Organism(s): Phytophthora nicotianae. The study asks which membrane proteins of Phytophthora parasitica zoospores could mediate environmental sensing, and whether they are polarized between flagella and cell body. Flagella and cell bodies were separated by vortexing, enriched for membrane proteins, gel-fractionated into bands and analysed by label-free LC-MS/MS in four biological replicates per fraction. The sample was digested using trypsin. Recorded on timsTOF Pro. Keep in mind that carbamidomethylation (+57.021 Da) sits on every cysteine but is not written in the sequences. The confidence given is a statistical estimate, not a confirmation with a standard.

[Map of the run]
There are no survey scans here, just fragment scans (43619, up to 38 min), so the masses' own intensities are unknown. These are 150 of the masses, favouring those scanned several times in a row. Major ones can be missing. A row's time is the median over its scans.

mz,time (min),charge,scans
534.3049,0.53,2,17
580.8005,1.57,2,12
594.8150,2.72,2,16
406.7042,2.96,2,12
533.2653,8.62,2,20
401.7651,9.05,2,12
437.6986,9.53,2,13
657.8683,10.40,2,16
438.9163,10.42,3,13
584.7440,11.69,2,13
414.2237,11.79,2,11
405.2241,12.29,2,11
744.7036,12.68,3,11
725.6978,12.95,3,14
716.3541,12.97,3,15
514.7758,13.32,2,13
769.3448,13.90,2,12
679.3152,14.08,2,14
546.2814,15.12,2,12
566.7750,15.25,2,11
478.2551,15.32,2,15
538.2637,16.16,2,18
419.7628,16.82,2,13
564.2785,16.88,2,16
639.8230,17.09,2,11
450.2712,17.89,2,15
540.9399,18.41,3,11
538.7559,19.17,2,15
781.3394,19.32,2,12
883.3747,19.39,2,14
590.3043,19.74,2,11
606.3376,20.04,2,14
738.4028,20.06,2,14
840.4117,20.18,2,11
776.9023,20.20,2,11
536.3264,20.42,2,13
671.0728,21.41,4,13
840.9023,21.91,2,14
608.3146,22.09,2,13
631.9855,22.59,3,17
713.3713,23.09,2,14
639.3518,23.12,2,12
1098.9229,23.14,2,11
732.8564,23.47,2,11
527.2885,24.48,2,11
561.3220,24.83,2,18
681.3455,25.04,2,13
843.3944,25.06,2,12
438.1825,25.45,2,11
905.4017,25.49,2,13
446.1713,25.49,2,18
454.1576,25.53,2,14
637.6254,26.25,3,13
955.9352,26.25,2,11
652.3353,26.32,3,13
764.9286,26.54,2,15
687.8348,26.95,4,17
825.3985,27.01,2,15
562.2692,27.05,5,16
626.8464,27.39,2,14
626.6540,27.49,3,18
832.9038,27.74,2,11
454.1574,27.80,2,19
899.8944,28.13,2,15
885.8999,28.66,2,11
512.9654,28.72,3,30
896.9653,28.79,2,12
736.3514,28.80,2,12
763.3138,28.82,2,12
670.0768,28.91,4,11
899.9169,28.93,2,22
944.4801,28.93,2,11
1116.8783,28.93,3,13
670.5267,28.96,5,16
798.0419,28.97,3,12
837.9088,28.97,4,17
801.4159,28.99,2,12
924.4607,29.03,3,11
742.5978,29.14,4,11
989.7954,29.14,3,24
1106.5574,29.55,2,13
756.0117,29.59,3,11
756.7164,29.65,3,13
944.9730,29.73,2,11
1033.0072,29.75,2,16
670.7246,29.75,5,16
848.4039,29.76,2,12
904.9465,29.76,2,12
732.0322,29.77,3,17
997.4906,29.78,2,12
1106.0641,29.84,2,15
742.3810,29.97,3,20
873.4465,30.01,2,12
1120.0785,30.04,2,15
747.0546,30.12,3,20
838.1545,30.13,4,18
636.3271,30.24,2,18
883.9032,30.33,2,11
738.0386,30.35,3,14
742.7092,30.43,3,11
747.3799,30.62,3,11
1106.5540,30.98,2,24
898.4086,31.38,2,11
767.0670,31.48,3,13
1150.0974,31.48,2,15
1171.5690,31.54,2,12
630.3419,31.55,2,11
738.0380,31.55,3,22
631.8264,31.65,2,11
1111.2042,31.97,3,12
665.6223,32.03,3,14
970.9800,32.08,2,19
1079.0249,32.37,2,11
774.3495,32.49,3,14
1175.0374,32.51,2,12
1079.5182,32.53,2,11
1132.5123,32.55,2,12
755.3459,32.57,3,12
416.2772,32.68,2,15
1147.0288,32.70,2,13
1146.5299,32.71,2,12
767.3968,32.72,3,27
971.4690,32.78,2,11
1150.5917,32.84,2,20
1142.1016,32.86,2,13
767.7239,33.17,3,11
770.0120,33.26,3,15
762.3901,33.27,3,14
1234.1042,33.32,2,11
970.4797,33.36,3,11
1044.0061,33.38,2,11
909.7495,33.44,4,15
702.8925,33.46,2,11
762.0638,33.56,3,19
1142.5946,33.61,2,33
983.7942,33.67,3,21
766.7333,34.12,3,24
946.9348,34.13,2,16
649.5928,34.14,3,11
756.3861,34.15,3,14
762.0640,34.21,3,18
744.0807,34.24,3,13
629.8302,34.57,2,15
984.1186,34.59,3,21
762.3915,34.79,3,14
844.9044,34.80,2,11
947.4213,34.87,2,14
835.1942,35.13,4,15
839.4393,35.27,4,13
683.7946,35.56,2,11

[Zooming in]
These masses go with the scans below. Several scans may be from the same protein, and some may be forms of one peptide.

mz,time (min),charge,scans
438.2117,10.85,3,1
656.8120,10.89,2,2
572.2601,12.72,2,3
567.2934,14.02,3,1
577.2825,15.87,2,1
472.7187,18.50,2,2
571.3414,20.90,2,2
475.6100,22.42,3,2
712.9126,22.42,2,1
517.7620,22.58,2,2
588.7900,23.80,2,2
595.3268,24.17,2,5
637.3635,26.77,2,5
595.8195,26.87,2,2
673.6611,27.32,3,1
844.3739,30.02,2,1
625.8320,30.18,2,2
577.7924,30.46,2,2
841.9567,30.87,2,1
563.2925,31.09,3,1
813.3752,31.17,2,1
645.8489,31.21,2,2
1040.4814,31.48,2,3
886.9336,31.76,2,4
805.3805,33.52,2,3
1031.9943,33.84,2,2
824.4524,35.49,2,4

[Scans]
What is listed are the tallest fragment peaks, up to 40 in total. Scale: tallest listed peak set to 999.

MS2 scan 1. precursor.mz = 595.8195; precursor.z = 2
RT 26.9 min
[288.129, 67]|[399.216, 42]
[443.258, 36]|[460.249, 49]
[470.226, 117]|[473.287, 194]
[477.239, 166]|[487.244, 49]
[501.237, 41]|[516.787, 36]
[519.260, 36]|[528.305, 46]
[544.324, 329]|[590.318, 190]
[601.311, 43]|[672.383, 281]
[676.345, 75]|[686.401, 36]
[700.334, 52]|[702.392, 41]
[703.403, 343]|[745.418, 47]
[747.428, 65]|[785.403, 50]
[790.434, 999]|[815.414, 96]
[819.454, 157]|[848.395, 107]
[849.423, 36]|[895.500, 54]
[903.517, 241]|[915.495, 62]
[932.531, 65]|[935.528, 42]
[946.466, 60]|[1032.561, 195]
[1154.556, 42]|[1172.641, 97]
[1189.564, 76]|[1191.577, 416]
Ranked matches:
1. SAELSLLSGN(deam)AK - 90%
From: Alpha-mannosidase (L917_08049, W2L8Z6)
Labelled peaks:
y9-H2O²⁺ 443.26
b5-H2O 470.23
y5 477.24
y10²⁺ 516.79
y6 590.32
y7 703.40
y8 790.43
y9 903.52
y10 1032.56

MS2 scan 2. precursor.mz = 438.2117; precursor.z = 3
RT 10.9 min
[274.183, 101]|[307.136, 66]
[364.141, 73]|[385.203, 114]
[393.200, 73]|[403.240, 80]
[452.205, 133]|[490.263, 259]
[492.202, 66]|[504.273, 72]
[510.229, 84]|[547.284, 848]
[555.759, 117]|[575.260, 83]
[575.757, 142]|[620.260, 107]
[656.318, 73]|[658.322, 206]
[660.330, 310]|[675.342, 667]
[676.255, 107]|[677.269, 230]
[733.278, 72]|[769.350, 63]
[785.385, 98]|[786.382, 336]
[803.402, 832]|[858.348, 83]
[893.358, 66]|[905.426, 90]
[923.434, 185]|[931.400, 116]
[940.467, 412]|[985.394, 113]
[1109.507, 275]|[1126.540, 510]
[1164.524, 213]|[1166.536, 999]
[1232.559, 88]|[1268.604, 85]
Ranked matches:
1. WWHQQGSEVR - 99%
From: Alpha-mannosidase (L917_08049, W2L8Z6)
Labelled peaks:
y7-H2O²⁺ 393.20
int(WHQ) 452.21
y4 490.26
b3 510.23
y5 547.28
y6-NH3 658.32
y6 675.34
y7-H2O 785.39
y7-NH3 786.38
y7 803.40
y8-NH3 923.43
y8 940.47
y9-NH3 1109.51
y9 1126.54

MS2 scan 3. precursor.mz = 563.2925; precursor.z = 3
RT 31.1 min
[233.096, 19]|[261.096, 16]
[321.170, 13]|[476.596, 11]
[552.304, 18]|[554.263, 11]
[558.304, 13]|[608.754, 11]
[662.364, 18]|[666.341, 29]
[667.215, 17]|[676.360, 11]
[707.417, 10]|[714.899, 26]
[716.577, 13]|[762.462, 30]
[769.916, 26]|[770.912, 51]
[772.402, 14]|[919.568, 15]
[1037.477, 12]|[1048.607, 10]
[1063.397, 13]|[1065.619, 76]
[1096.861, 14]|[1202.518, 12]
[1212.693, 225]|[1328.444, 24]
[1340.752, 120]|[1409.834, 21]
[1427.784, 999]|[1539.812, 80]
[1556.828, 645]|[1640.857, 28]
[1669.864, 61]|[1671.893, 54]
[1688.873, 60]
Ranked matches:
1. MESQFFRPLTIYR - 99%
From: Alpha-mannosidase (L917_08049, W2L8Z6)
Labelled peaks:
a2 233.10
y11³⁺ 476.60
y10-NH3²⁺ 662.36
y12-H2O²⁺ 769.92
y8-NH3 1048.61
y8 1065.62
y9 1212.69
y10 1340.75
y11 1427.78
y12-NH3 1539.81
y12 1556.83

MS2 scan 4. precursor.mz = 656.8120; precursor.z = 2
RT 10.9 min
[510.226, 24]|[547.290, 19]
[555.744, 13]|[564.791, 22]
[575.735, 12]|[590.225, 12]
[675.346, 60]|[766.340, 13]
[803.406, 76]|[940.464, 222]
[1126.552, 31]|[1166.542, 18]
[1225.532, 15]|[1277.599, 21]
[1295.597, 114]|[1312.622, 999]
The same neutral mass as scan 2, at another charge and at about the same time. Shared peaks include scan 2's b3, y5, y6, y7, y8 and y9.
Ranked matches:
1. WWHQQGSEVR - 99%
From: Alpha-mannosidase (L917_08049, W2L8Z6)
Labelled peaks:
b3 510.23
y5 547.29
y6 675.35
b5 766.34
y7 803.41
y8 940.46
y9 1126.55
precursor 1312.62

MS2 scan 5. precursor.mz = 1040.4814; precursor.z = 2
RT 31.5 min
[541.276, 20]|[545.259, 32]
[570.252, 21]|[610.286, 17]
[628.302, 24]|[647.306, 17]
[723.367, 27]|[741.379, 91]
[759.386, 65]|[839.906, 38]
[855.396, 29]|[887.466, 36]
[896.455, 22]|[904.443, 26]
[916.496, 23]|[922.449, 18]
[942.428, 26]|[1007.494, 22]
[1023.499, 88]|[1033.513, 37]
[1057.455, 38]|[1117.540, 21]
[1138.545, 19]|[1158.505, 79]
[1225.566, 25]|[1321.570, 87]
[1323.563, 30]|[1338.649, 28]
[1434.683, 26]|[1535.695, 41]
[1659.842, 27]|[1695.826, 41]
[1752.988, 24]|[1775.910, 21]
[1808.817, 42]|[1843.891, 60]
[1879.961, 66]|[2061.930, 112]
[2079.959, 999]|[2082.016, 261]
Ranked matches:
1. SIASDATLYTDSN(deam)GLEFM(ox)K - 85%
From: Alpha-mannosidase (L917_08049, W2L8Z6)
Labelled peaks:
b6 545.26
y4 570.25
b7-H2O 628.30
b8-H2O 741.38
b8 759.39
y7 855.40
b9-H2O 904.44
b9 922.45
y8 942.43
b10 1023.50
y9 1057.46
b11 1138.55
y10 1158.51
b12 1225.57
y11 1321.57
b13-NH3 1323.56
y13 1535.70
y16 1808.82
precursor 2079.96

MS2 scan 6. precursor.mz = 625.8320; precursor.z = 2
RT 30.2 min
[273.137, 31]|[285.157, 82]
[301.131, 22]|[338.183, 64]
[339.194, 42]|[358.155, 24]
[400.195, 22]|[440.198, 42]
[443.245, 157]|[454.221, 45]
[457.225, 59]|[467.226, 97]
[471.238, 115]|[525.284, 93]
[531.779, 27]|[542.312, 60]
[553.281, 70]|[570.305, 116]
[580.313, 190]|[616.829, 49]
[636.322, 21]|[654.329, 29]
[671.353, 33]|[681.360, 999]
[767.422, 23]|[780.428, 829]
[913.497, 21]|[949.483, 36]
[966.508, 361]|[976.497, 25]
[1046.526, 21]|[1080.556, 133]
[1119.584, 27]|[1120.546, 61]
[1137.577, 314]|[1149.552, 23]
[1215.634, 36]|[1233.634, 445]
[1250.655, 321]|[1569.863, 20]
Ranked matches:
1. IGNWVTLEYR - 99%
From: Alpha-mannosidase (L917_08049, W2L8Z6)
Labelled peaks:
int(NW-CO) 273.14
b3 285.16
int(NW) 301.13
y2 338.18
int(GNW) 358.16
a4 443.25
int(GNWV) 457.23
y3 467.23
b4 471.24
y8-H2O²⁺ 531.78
a5 542.31
b5-NH3 553.28
b5 570.31
y4 580.31
precursor-H2O²⁺ 616.83
b6-NH3 654.33
b6 671.35
y5 681.36
y6 780.43
y7-NH3 949.48
y7 966.51
y8 1080.56
y9-NH3 1120.55
y9 1137.58
precursor 1250.66

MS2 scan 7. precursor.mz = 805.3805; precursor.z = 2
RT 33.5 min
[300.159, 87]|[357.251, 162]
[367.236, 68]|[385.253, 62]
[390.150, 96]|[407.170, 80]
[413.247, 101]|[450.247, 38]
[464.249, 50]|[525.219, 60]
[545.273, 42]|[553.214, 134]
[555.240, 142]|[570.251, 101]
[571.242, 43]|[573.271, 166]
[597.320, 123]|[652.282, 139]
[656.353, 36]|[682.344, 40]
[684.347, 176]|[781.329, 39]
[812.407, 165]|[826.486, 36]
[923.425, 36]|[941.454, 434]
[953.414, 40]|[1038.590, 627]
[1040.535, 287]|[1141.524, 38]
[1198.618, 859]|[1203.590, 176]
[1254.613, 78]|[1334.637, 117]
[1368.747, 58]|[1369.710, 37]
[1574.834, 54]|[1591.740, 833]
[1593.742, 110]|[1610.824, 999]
Ranked matches:
1. QFMYVEQSFFQR - 99%
From: Alpha-mannosidase (L917_08049, W2L8Z6)
Labelled peaks:
b3-NH3 390.15
b3 407.17
y3 450.25
b4-NH3 553.21
b4 570.25
y4 597.32
b5-NH3 652.28
y5 684.35
b6-NH3 781.33
y6 812.41
y7-H2O 923.43
y7 941.45
y8 1040.54
y9 1203.59
y10 1334.64
Likely interfering peptide: ELGICPDDAAVIPIK/2 at m/z 805.93, with b3 300.16, y3 357.25, b5 573.27, y10 1038.59, b11 1141.52, y11 1198.62, b12 1254.61

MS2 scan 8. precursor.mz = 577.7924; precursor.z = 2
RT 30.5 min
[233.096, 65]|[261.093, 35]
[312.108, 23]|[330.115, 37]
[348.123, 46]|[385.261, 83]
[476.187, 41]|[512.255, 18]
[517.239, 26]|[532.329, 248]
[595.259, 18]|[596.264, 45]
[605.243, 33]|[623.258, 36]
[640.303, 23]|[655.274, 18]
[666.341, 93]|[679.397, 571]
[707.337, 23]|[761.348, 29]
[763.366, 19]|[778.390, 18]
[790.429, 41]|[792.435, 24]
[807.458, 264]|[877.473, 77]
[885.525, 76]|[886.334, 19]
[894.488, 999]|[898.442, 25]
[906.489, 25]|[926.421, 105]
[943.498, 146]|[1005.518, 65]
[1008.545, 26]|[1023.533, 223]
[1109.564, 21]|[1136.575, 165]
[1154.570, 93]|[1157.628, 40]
Compared with scan 3, the neutral mass is about 533.29 Da lighter. Moved by the same mass: scan 3's y8 to 532.33 (y4 here), y9 to 679.40 (y5 here), y10 to 807.46 (y6 here), y11 to 894.49 (y7 here), y12 to 1023.53 (y8 here).
Ranked matches:
1. MESQFFRPL - 99%
From: Alpha-mannosidase (L917_08049, W2L8Z6)
Labelled peaks:
a2 233.10
b2 261.09
b3-H2O 330.12
b3 348.12
y3 385.26
b4 476.19
y4 532.33
a5 595.26
b5-H2O 605.24
b5 623.26
y5 679.40
y6-NH3 790.43
y6 807.46
y7-NH3 877.47
y7 894.49
b7 926.42
y8-H2O 1005.52
y8 1023.53
precursor 1154.57

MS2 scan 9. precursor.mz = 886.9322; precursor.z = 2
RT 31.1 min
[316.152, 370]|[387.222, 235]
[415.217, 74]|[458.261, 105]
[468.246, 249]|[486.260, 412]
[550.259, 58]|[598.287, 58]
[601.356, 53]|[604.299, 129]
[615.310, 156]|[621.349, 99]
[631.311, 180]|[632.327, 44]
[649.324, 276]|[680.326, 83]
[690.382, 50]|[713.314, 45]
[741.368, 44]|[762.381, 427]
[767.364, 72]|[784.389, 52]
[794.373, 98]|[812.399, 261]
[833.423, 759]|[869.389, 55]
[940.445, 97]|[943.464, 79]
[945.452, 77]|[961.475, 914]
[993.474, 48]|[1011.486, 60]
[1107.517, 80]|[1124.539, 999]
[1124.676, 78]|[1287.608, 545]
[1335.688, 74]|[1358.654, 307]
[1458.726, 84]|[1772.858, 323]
Ranked matches:
1. SLDVAYYQAFQADGPK - 99%
From: Alpha-mannosidase (L917_08049, W2L8Z6)
Labelled peaks:
b3 316.15
b4 415.22
a5 458.26
b5-H2O 468.25
b5 486.26
y6-NH3 598.29
y6 615.31
b6-H2O 631.31
b6 649.32
y7 762.38
a7 784.39
b7-H2O 794.37
b7 812.40
y8 833.42
b8 940.45
y9-H2O 943.46
y9 961.48
b9-H2O 993.47
b9 1011.49
y10-NH3 1107.52
y10 1124.54
y11 1287.61
y12 1358.65
precursor 1772.86

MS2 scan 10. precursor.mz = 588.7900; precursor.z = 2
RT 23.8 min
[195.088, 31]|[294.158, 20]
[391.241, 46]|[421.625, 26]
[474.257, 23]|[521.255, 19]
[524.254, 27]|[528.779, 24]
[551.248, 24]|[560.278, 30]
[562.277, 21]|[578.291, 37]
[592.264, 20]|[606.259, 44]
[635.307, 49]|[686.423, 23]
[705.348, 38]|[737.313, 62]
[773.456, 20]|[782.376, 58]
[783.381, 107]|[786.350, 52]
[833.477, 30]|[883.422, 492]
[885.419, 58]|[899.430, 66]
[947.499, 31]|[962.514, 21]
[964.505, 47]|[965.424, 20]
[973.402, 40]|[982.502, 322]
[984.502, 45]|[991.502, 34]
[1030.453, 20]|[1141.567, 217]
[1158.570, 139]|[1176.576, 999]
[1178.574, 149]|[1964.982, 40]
Ranked matches:
1. GHVTFEDLMK - 99%
From: EF-hand domain-containing protein (L914_04147, W2LQQ3)
Labelled peaks:
b2 195.09
b3 294.16
y3 391.24
b5-H2O 524.25
y9²⁺ 560.28
y5 635.31
y6 782.38
b7 786.35
y7 883.42
b8 899.43
y8 982.50
b9 1030.45
precursor 1176.58

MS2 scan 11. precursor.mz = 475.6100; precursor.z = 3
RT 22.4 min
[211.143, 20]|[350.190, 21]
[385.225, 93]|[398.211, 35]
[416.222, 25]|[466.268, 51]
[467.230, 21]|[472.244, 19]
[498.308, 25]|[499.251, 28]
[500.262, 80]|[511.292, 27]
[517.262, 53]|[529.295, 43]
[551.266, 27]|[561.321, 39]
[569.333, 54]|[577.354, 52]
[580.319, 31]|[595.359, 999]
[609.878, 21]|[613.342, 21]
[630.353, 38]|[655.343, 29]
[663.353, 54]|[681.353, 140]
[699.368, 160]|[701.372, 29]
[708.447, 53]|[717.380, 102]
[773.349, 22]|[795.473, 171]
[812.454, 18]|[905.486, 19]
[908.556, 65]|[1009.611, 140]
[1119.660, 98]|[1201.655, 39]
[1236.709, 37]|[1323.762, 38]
Ranked matches:
1. TSVQTLSIPITHK - 99%
From: Alpha-mannosidase (L917_08049, W2L8Z6)
Labelled peaks:
int(IP) 211.14
y3 385.23
b4-H2O 398.21
b4 416.22
y4 498.31
b5-H2O 499.25
b5 517.26
y10²⁺ 569.33
y5-H2O 577.35
y5 595.36
b6 630.35
b7-H2O 699.37
y6 708.45
b7 717.38
y7 795.47
b8-H2O 812.45
y8 908.56
y9 1009.61
y10-H2O 1119.66
y11 1236.71
y12 1323.76

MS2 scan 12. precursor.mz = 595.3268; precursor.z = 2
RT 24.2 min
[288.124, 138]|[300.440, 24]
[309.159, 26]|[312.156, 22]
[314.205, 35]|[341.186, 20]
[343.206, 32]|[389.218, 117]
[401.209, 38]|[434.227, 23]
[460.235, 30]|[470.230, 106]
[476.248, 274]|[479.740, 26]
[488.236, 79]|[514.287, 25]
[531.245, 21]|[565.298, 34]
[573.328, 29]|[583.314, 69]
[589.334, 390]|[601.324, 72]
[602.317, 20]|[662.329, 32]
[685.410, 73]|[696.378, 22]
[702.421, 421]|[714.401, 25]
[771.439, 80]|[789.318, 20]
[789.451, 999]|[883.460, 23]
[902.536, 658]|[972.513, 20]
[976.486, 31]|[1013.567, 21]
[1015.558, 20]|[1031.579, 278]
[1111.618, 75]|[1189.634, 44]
Relative to scan 1, this peptide measures about 0.99 Da lighter. Moved by the same mass: that scan's y5 to 476.25, y6 to 589.33, y7 to 702.42, y8 to 789.45, y9 to 902.54.
Ranked matches:
1. SAELSLLSGNAK - 99%
From: Alpha-mannosidase (L917_08049, W2L8Z6)
Labelled peaks:
b3 288.12
y7-NH3²⁺ 343.21
y4 389.22
b4 401.21
b5-H2O 470.23
y5 476.25
b5 488.24
a6 573.33
b6-H2O 583.31
y6 589.33
b6 601.32
y7 702.42
b7 714.40
y8-H2O 771.44
y8 789.45
y9 902.54
b10 972.51
y10-H2O 1013.57
y10 1031.58

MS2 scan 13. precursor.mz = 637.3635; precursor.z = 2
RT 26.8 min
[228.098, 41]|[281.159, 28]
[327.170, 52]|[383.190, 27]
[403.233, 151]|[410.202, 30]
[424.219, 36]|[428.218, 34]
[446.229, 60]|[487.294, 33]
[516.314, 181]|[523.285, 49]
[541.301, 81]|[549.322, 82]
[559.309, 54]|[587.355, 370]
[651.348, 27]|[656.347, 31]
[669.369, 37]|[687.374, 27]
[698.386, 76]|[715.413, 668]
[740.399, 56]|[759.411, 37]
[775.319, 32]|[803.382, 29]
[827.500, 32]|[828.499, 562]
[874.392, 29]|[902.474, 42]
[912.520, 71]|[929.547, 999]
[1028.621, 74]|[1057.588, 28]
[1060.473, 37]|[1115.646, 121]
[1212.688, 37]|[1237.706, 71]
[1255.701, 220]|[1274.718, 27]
Ranked matches:
1. GTSVTLQAIEVR - 99%
From: Alpha-mannosidase (L917_08049, W2L8Z6)
Labelled peaks:
b3-H2O 228.10
b4-H2O 327.17
y3 403.23
b5-H2O 428.22
b5 446.23
y4 516.31
b6-H2O 541.30
y10-H2O²⁺ 549.32
b6 559.31
y5 587.36
b7-H2O 669.37
b7 687.37
y6-NH3 698.39
y6 715.41
b8-H2O 740.40
y7 828.50
y8-NH3 912.52
y8 929.55
y9 1028.62
y10 1115.65

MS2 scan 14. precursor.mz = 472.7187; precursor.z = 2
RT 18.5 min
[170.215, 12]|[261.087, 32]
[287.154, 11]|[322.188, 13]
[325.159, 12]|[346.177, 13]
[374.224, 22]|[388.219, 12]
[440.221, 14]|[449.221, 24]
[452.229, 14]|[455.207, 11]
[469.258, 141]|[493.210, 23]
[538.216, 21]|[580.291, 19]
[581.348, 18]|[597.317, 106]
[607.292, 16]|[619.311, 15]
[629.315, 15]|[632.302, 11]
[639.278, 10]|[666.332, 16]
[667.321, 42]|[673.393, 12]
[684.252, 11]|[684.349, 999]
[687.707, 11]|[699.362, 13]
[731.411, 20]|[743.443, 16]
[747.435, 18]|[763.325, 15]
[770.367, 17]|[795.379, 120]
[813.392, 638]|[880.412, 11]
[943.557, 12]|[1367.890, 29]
Against scan 8, the neutral mass is about 210.15 Da lighter. Moved by the same mass: scan 8's y4 to 322.19 (y2 here), y5 to 469.26 (y3 here), y6 to 597.32 (y4 here), y7 to 684.35 (y5 here), y8 to 813.39 (y6 here).
Ranked matches:
1. MESQFFR - 99%
From: Alpha-mannosidase (L917_08049, W2L8Z6)
Labelled peaks:
y2 322.19
y3-NH3 452.23
y3 469.26
y4-NH3 580.29
y4 597.32
y5-H2O 666.33
y5-NH3 667.32
y5 684.35
y6-H2O 795.38
y6 813.39

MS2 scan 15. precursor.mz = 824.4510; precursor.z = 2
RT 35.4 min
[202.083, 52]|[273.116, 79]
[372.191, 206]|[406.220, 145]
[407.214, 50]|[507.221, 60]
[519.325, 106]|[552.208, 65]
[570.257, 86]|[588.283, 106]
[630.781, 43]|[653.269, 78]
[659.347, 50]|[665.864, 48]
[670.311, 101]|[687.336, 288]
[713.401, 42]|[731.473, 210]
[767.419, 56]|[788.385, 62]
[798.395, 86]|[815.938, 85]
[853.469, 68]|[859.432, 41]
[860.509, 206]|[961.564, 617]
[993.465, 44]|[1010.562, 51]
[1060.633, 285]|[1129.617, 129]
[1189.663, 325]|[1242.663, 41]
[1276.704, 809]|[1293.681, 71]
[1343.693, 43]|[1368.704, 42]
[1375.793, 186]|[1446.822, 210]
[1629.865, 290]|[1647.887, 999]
Ranked matches:
1. NSAVSEVTELVLTGTK - 99%
From: Alpha-mannosidase (L917_08049, W2L8Z6)
Labelled peaks:
b2 202.08
b3 273.12
b4 372.19
y5 519.33
b6-H2O 570.26
b7-NH3 670.31
b7 687.34
y7 731.47
y15²⁺ 767.42
b8 788.39
precursor-NH3²⁺ 815.94
y8 860.51
y9 961.56
y10 1060.63
y11 1189.66
b12 1242.66
y12 1276.70
b13 1343.69
y13 1375.79
y14 1446.82
precursor 1647.89

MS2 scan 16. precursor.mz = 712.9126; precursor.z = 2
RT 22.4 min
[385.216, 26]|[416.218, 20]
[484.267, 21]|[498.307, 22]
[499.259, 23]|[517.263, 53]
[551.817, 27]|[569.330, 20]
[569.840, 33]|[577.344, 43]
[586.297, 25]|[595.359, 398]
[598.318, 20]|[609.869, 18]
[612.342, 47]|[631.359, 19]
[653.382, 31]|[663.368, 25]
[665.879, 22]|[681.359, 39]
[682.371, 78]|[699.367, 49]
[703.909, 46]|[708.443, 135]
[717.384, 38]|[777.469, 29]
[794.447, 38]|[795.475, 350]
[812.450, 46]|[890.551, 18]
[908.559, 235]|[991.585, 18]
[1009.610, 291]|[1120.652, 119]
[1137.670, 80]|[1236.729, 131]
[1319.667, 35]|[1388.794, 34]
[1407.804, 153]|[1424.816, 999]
The same neutral mass as scan 11, in a different charge state and at about the same time. The peaks in common include that scan's y4, y5, y6, y7, y8, y9, y10²⁺ and y11.
Ranked matches:
1. TSVQTLSIPITHK - 99%
From: Alpha-mannosidase (L917_08049, W2L8Z6)
Labelled peaks:
y3 385.22
b4 416.22
y4 498.31
b5-H2O 499.26
b5 517.26
y10²⁺ 569.33
y5-H2O 577.34
y5 595.36
y11-H2O²⁺ 609.87
b6-H2O 612.34
y12-H2O²⁺ 653.38
b7-H2O 699.37
precursor-H2O²⁺ 703.91
y6 708.44
b7 717.38
y7-H2O 777.47
y7 795.48
b8-H2O 812.45
y8-H2O 890.55
y8 908.56
y9-H2O 991.59
y9 1009.61
y10-NH3 1120.65
y10 1137.67
y11 1236.73
precursor 1424.82

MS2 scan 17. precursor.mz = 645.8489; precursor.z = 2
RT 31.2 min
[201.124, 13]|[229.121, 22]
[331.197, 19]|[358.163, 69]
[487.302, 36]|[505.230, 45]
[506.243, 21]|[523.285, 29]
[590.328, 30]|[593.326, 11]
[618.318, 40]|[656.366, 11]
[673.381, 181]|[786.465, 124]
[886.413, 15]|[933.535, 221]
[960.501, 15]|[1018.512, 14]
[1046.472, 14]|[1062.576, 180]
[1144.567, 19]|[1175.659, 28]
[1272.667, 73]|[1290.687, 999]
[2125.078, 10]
Ranked matches:
1. DLEFIWRPSK - 99%
From: Alpha-mannosidase (L917_08049, W2L8Z6)
Labelled peaks:
a2 201.12
b2 229.12
y3 331.20
b3 358.16
y4 487.30
b4 505.23
y8-NH3²⁺ 523.29
b5 618.32
y5 673.38
y6 786.47
y7 933.54
b7 960.50
y8 1062.58
b9 1144.57
y9 1175.66
precursor 1290.69

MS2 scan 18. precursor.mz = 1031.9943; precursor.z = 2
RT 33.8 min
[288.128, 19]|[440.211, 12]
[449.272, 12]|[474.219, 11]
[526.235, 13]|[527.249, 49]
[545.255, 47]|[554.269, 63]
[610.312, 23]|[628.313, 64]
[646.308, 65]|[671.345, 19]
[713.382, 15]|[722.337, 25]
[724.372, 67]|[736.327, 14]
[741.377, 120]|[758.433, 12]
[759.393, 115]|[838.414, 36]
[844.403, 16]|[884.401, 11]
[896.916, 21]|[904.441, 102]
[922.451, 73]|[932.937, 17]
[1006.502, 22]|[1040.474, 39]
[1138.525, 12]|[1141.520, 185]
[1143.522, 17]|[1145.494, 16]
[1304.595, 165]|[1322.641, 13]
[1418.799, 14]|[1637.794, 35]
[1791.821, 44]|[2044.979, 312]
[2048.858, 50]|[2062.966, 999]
Against scan 5, this peptide measures about 16.97 Da lighter. Shared peaks include that scan's b6, b8, b9 and b11. Moved by the same mass: that scan's y7 to 838.41, y9 to 1040.47, y10 to 1141.52, y11 to 1304.60, y16 to 1791.82.
Ranked matches:
1. SIASDATLYTDSNGLEFMK - 99%
From: Alpha-mannosidase (L917_08049, W2L8Z6)
Labelled peaks:
b5 474.22
b6-H2O 527.25
b6 545.26
y4 554.27
b7 646.31
y6 724.37
b8-H2O 741.38
b8 759.39
y7 838.41
b9-H2O 904.44
b9 922.45
y9 1040.47
b11 1138.53
y10 1141.52
y11 1304.60
y16 1791.82
precursor 2062.97

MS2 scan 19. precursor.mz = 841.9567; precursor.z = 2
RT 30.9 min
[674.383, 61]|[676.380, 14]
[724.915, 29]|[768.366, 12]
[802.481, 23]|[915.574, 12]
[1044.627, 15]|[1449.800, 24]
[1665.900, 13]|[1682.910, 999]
Ranked matches:
1. SFVFSAELKPLSTTR - 90%
From: Alpha-mannosidase (L917_08049, W2L8Z6)
Labelled peaks:
y6 674.38
y13²⁺ 724.92
b7 768.37
y7 802.48
y8 915.57
y9 1044.63

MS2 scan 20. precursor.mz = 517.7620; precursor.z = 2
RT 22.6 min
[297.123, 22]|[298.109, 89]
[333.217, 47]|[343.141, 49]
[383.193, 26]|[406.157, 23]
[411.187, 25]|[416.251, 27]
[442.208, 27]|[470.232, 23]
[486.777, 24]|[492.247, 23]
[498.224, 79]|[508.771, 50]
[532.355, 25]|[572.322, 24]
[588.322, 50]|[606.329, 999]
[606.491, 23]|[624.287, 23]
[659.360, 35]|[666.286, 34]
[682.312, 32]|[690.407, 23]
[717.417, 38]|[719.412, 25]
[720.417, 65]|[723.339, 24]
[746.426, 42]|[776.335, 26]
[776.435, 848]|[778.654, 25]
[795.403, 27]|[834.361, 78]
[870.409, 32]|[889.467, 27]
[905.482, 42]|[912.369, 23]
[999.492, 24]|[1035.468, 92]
Ranked matches:
1. EEGLSWSVK - 99%
From: Alpha-mannosidase (L917_08049, W2L8Z6)
Labelled peaks:
b3-H2O 298.11
y3 333.22
b4-H2O 411.19
b5-H2O 498.22
y5-H2O 588.32
y5 606.33
y6 719.41
y7 776.44
b8-H2O 870.41
y8 905.48

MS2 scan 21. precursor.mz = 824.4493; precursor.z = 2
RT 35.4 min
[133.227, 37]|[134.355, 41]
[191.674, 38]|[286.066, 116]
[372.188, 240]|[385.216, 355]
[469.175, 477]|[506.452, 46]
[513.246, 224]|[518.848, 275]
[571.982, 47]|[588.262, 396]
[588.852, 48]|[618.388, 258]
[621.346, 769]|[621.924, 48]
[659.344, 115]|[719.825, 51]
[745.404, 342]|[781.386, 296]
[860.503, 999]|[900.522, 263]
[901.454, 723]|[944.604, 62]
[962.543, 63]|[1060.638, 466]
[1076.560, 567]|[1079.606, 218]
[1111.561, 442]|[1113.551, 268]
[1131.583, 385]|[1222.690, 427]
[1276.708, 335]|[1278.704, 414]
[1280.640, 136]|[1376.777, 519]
The same precursor as scan 15 and at about the same time. Shared peaks include that scan's b4, y8, y10 and y12.
Ranked matches:
1. NSAVSEVTELVLTGTK - 90%
From: Alpha-mannosidase (L917_08049, W2L8Z6)
Labelled peaks:
b4 372.19
b6 588.26
y6 618.39
y8 860.50
y10 1060.64
b11-H2O 1111.56
y12 1276.71

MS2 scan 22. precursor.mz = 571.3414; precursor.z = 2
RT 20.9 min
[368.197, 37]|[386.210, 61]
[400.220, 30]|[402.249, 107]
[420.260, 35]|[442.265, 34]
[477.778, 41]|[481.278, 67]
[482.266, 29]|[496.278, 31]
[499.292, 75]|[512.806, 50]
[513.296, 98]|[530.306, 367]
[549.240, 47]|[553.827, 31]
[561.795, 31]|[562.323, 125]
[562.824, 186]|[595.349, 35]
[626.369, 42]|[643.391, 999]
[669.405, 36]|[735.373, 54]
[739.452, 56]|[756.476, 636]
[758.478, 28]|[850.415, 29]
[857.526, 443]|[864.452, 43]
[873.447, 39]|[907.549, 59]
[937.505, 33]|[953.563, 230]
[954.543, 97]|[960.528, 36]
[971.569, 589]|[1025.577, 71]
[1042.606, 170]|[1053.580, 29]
Ranked matches:
1. VANTLLQQVR - 99%
From: Alpha-mannosidase (L917_08049, W2L8Z6)
Labelled peaks:
b4-H2O 368.20
b4 386.21
int(ANTL) 400.22
y3 402.25
y7-H2O²⁺ 420.26
int(NTLL) 442.27
y8-NH3²⁺ 477.78
b5-H2O 481.28
b5-NH3 482.27
b5 499.29
y9-H2O²⁺ 512.81
y9-NH3²⁺ 513.30
y4 530.31
precursor-NH3²⁺ 562.82
b6-NH3 595.35
y5-NH3 626.37
y5 643.39
y6-NH3 739.45
y6 756.48
y7 857.53
y8-H2O 953.56
y8-NH3 954.54
y8 971.57
y9-NH3 1025.58
y9 1042.61

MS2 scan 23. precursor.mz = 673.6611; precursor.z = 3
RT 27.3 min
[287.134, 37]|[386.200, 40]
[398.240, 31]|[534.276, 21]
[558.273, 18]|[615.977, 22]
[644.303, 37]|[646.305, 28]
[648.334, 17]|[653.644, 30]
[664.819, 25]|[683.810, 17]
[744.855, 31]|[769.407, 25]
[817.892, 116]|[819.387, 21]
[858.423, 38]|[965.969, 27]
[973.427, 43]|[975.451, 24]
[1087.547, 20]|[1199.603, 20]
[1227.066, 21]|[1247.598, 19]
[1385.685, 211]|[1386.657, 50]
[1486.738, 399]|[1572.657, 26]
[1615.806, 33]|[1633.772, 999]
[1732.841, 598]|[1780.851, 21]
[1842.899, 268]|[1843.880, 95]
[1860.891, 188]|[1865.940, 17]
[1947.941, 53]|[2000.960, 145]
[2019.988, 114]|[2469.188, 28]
Ranked matches:
1. ASQVFTGEIIDHYCPPGK - 99%
From: Alpha-mannosidase (L917_08049, W2L8Z6)
Labelled peaks:
b3 287.13
b4 386.20
y4 398.24
y5 558.27
y11²⁺ 664.82
y15-NH3²⁺ 858.42
y17-NH3²⁺ 965.97
y8 973.43
y10 1199.60
y14 1633.77
y15 1732.84
y16-H2O 1842.90
y16-NH3 1843.88
y16 1860.89
y17 1947.94

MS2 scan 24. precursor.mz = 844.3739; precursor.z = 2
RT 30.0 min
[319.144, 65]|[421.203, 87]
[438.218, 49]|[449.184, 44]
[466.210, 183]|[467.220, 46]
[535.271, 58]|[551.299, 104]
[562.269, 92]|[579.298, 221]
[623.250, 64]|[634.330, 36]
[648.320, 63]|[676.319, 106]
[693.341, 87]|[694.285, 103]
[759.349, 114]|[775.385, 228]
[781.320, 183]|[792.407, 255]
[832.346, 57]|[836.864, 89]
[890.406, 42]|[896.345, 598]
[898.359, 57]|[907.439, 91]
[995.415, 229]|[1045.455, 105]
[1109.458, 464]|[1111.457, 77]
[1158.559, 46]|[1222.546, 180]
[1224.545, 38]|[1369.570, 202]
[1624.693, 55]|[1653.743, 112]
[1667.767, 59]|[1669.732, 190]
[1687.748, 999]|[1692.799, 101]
Ranked matches:
1. GNFFINVDSAEDGM(ox)R - 99%
From: Alpha-mannosidase (L917_08049, W2L8Z6)
Labelled peaks:
b3 319.14
a4 438.22
b4-NH3 449.18
b4 466.21
a5 551.30
b5-NH3 562.27
b5 579.30
y5 623.25
b6-NH3 676.32
b6 693.34
y6 694.29
b7-NH3 775.39
y7 781.32
b7 792.41
y8-CH4SO 832.35
b8-NH3 890.41
y8 896.35
b8 907.44
y9 995.42
y10-CH4SO 1045.46
y10 1109.46
y11 1222.55
precursor 1687.75

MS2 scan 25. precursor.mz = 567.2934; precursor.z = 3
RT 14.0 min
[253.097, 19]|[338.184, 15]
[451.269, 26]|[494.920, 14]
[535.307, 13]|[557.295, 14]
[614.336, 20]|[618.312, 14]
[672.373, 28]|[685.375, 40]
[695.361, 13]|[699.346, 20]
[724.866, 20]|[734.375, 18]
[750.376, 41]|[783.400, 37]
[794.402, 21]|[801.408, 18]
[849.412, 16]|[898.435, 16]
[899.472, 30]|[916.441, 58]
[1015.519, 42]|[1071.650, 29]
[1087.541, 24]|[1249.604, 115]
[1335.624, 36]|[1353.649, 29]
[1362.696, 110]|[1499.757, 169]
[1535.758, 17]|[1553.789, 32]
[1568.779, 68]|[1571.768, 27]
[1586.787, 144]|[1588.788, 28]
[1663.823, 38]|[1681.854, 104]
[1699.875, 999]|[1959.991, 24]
Ranked matches:
1. LSHLYAVDEHSTLSK - 99%
From: Alpha-mannosidase (L917_08049, W2L8Z6)
Labelled peaks:
b3 338.18
b4 451.27
y5 535.31
b5 614.34
y6 672.37
b6 685.38
b13-H2O²⁺ 724.87
y13²⁺ 750.38
y7-H2O 783.40
y7 801.41
y8-H2O 898.44
b8 899.47
y8 916.44
y9 1015.52
y11 1249.60
b12-H2O 1335.62
b12 1353.65
y12 1362.70
y13 1499.76
b14-H2O 1535.76
b14 1553.79
y14-H2O 1568.78
y14 1586.79
precursor 1699.88

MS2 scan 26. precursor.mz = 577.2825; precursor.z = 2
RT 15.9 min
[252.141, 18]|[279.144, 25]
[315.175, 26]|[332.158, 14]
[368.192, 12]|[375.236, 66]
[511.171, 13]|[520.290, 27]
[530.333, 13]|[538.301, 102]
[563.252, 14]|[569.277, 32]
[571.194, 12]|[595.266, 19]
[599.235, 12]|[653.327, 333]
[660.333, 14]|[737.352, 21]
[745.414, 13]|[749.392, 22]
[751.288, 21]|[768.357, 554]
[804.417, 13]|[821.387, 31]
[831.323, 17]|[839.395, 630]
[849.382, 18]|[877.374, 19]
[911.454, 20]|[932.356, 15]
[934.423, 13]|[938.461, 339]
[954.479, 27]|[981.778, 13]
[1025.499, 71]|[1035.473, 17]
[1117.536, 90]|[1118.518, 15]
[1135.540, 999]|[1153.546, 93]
Ranked matches:
1. QSVADDYSLR - 99%
From: Alpha-mannosidase (L917_08049, W2L8Z6)
Labelled peaks:
b4-H2O 368.19
y3 375.24
y4-H2O 520.29
y4 538.30
b6-NH3 599.24
y5 653.33
y6 768.36
y7-H2O 821.39
y7 839.40
y8 938.46
y9 1025.50

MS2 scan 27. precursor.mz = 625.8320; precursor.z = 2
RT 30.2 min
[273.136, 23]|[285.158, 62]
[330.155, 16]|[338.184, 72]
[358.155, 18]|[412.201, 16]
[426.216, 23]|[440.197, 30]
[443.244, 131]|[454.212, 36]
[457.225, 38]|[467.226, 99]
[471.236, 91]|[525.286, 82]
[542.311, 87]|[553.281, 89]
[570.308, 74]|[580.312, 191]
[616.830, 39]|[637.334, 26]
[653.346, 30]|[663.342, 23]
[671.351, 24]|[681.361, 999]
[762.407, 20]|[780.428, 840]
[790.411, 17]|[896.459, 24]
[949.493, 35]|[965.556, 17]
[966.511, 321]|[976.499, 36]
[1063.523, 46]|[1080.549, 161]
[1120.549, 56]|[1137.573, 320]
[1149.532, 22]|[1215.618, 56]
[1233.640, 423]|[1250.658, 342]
The same precursor as scan 6 and at about the same time. Recurring here: that scan's y2, y3, y4, y5, y6, y7, y8 and y9.
Ranked matches:
1. IGNWVTLEYR - 99%
From: Alpha-mannosidase (L917_08049, W2L8Z6)
Labelled peaks:
b3 285.16
y2 338.18
int(GNW) 358.16
a4 443.24
b4-NH3 454.21
int(GNWV) 457.23
y3 467.23
b4 471.24
a5 542.31
b5-NH3 553.28
b5 570.31
y4 580.31
precursor-H2O²⁺ 616.83
b6-H2O 653.35
y5-H2O 663.34
b6 671.35
y5 681.36
y6-H2O 762.41
y6 780.43
b8-NH3 896.46
y7-NH3 949.49
y7 966.51
y8-NH3 1063.52
y8 1080.55
y9-NH3 1120.55
y9 1137.57
precursor 1250.66

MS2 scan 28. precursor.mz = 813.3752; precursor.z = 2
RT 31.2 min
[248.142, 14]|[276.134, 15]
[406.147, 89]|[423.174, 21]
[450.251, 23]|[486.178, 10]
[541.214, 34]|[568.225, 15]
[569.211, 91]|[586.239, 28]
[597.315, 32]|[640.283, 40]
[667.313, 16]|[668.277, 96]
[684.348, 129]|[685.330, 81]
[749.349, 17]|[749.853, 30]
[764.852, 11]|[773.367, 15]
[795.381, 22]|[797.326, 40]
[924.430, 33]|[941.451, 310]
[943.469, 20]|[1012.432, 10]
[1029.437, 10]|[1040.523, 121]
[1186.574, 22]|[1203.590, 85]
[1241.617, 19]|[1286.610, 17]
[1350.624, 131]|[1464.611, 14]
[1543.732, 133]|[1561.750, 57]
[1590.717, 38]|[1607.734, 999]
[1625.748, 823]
Against scan 7, the neutral mass is about 15.99 Da heavier. Shared peaks include scan 7's y3, y4, y5, y7, y8 and y9. Shifted by that mass: scan 7's b4 to 586.24, y10 to 1350.62.
Ranked matches:
1. QFM(ox)YVEQSFFQR - 99%
From: Alpha-mannosidase (L917_08049, W2L8Z6)
Labelled peaks:
a2 248.14
b2 276.13
b3-NH3 406.15
b3 423.17
y3 450.25
b4-H2O 568.23
b4-NH3 569.21
b4 586.24
y4 597.32
y5-NH3 667.31
b5-NH3 668.28
y5 684.35
y11²⁺ 749.35
y6-NH3 795.38
b6-NH3 797.33
y7-NH3 924.43
y7 941.45
b8-NH3 1012.43
b8 1029.44
y8 1040.52
y9-NH3 1186.57
y9 1203.59
y10 1350.62
precursor 1625.75

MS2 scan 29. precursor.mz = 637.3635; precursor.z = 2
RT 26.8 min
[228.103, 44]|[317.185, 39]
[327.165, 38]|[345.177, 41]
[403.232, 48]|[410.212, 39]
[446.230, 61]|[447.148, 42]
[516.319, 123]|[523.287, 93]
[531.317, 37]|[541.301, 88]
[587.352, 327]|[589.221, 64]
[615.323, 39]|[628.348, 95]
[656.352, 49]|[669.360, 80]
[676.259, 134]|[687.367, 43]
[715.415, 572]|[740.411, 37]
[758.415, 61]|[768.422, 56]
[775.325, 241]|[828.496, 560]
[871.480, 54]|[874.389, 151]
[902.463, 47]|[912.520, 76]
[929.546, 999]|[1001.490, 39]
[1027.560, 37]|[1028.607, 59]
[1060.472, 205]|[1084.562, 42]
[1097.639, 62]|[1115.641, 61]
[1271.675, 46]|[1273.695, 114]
Same precursor as scan 13 and at about the same time. The peaks in common include scan 13's y3, y4, y5, y6, y7, y8, y9 and y10.
Ranked matches:
1. GTSVTLQAIEVR - 99%
From: Alpha-mannosidase (L917_08049, W2L8Z6)
Labelled peaks:
a4 317.19
b4-H2O 327.17
b4 345.18
y3 403.23
b5 446.23
y4 516.32
b6-H2O 541.30
y5 587.35
precursor-H2O²⁺ 628.35
b7-H2O 669.36
b7 687.37
y6 715.42
b8 758.42
y7 828.50
b9 871.48
y8-NH3 912.52
y8 929.55
y9 1028.61
y10-H2O 1097.64
y10 1115.64

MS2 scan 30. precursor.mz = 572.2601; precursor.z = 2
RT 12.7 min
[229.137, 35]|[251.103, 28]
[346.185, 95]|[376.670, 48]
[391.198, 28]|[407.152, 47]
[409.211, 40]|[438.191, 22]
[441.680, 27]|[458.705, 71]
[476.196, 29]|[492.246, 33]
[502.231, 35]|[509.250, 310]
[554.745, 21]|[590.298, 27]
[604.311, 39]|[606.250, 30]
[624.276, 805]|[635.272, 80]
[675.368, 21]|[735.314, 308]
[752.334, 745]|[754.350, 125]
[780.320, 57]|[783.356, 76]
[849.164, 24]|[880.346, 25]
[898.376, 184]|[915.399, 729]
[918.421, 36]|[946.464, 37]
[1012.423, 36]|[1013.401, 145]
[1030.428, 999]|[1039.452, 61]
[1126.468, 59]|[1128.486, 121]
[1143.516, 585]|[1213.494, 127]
Ranked matches:
1. IDYQDYGNR - 99%
From: Alpha-mannosidase (L917_08049, W2L8Z6)
Labelled peaks:
y3 346.19
y6²⁺ 376.67
b4-H2O 502.23
y4 509.25
y5 624.28
b5 635.27
y6-NH3 735.31
y6 752.33
b6-H2O 780.32
y7-NH3 898.38
y7 915.40
y8-H2O 1012.42
y8-NH3 1013.40
y8 1030.43
precursor 1143.52

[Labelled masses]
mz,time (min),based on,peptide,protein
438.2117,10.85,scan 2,WWHQQGSEVR,Alpha-mannosidase (W2L8Z6)
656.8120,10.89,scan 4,WWHQQGSEVR,Alpha-mannosidase (W2L8Z6)
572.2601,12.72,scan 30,IDYQDYGNR,Alpha-mannosidase (W2L8Z6)
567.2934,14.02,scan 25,LSHLYAVDEHSTLSK,Alpha-mannosidase (W2L8Z6)
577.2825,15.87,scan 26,QSVADDYSLR,Alpha-mannosidase (W2L8Z6)
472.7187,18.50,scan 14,MESQFFR,Alpha-mannosidase (W2L8Z6)
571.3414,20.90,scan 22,VANTLLQQVR,Alpha-mannosidase (W2L8Z6)
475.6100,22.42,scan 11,TSVQTLSIPITHK,Alpha-mannosidase (W2L8Z6)
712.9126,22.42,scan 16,TSVQTLSIPITHK,Alpha-mannosidase (W2L8Z6)
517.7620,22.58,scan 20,EEGLSWSVK,Alpha-mannosidase (W2L8Z6)
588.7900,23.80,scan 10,GHVTFEDLMK,EF-hand domain-containing protein (W2LQQ3)
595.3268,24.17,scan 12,SAELSLLSGNAK,Alpha-mannosidase (W2L8Z6)
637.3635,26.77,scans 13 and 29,GTSVTLQAIEVR,Alpha-mannosidase (W2L8Z6)
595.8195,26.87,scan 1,SAELSLLSGN(deam)AK,Alpha-mannosidase (W2L8Z6)
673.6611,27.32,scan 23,ASQVFTGEIIDHYCPPGK,Alpha-mannosidase (W2L8Z6)
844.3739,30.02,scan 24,GNFFINVDSAEDGM(ox)R,Alpha-mannosidase (W2L8Z6)
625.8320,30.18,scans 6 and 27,IGNWVTLEYR,Alpha-mannosidase (W2L8Z6)
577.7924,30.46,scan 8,MESQFFRPL,Alpha-mannosidase (W2L8Z6)
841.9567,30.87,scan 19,SFVFSAELKPLSTTR,Alpha-mannosidase (W2L8Z6)
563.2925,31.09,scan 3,MESQFFRPLTIYR,Alpha-mannosidase (W2L8Z6)
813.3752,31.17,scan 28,QFM(ox)YVEQSFFQR,Alpha-mannosidase (W2L8Z6)
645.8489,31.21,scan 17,DLEFIWRPSK,Alpha-mannosidase (W2L8Z6)
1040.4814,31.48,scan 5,SIASDATLYTDSN(deam)GLEFM(ox)K,Alpha-mannosidase (W2L8Z6)
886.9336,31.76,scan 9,SLDVAYYQAFQADGPK,Alpha-mannosidase (W2L8Z6)
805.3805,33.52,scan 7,QFMYVEQSFFQR,Alpha-mannosidase (W2L8Z6)
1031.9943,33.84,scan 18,SIASDATLYTDSNGLEFMK,Alpha-mannosidase (W2L8Z6)
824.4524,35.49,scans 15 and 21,NSAVSEVTELVLTGTK,Alpha-mannosidase (W2L8Z6)

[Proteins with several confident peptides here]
- Scans 1, 2, 3, 4, 5, 6, 7, 8, 9, 11, 12, 13, 14, 15, 16, 17, 18, 19, 20, 21, 22, 23, 24, 25, 26, 27, 28, 29 and 30: 21 peptides of Alpha-mannosidase (L917_08049, W2L8Z6). These scans cover residues 106-127, 212-220, 225-234, 239-256, 349-357, 388-397, 433-442, 498-522, 544-558, 616-631, 681-690, 726-744, 845-859, 865-877, 917-931, 945-960 and 991-1002 of its 1043 residues.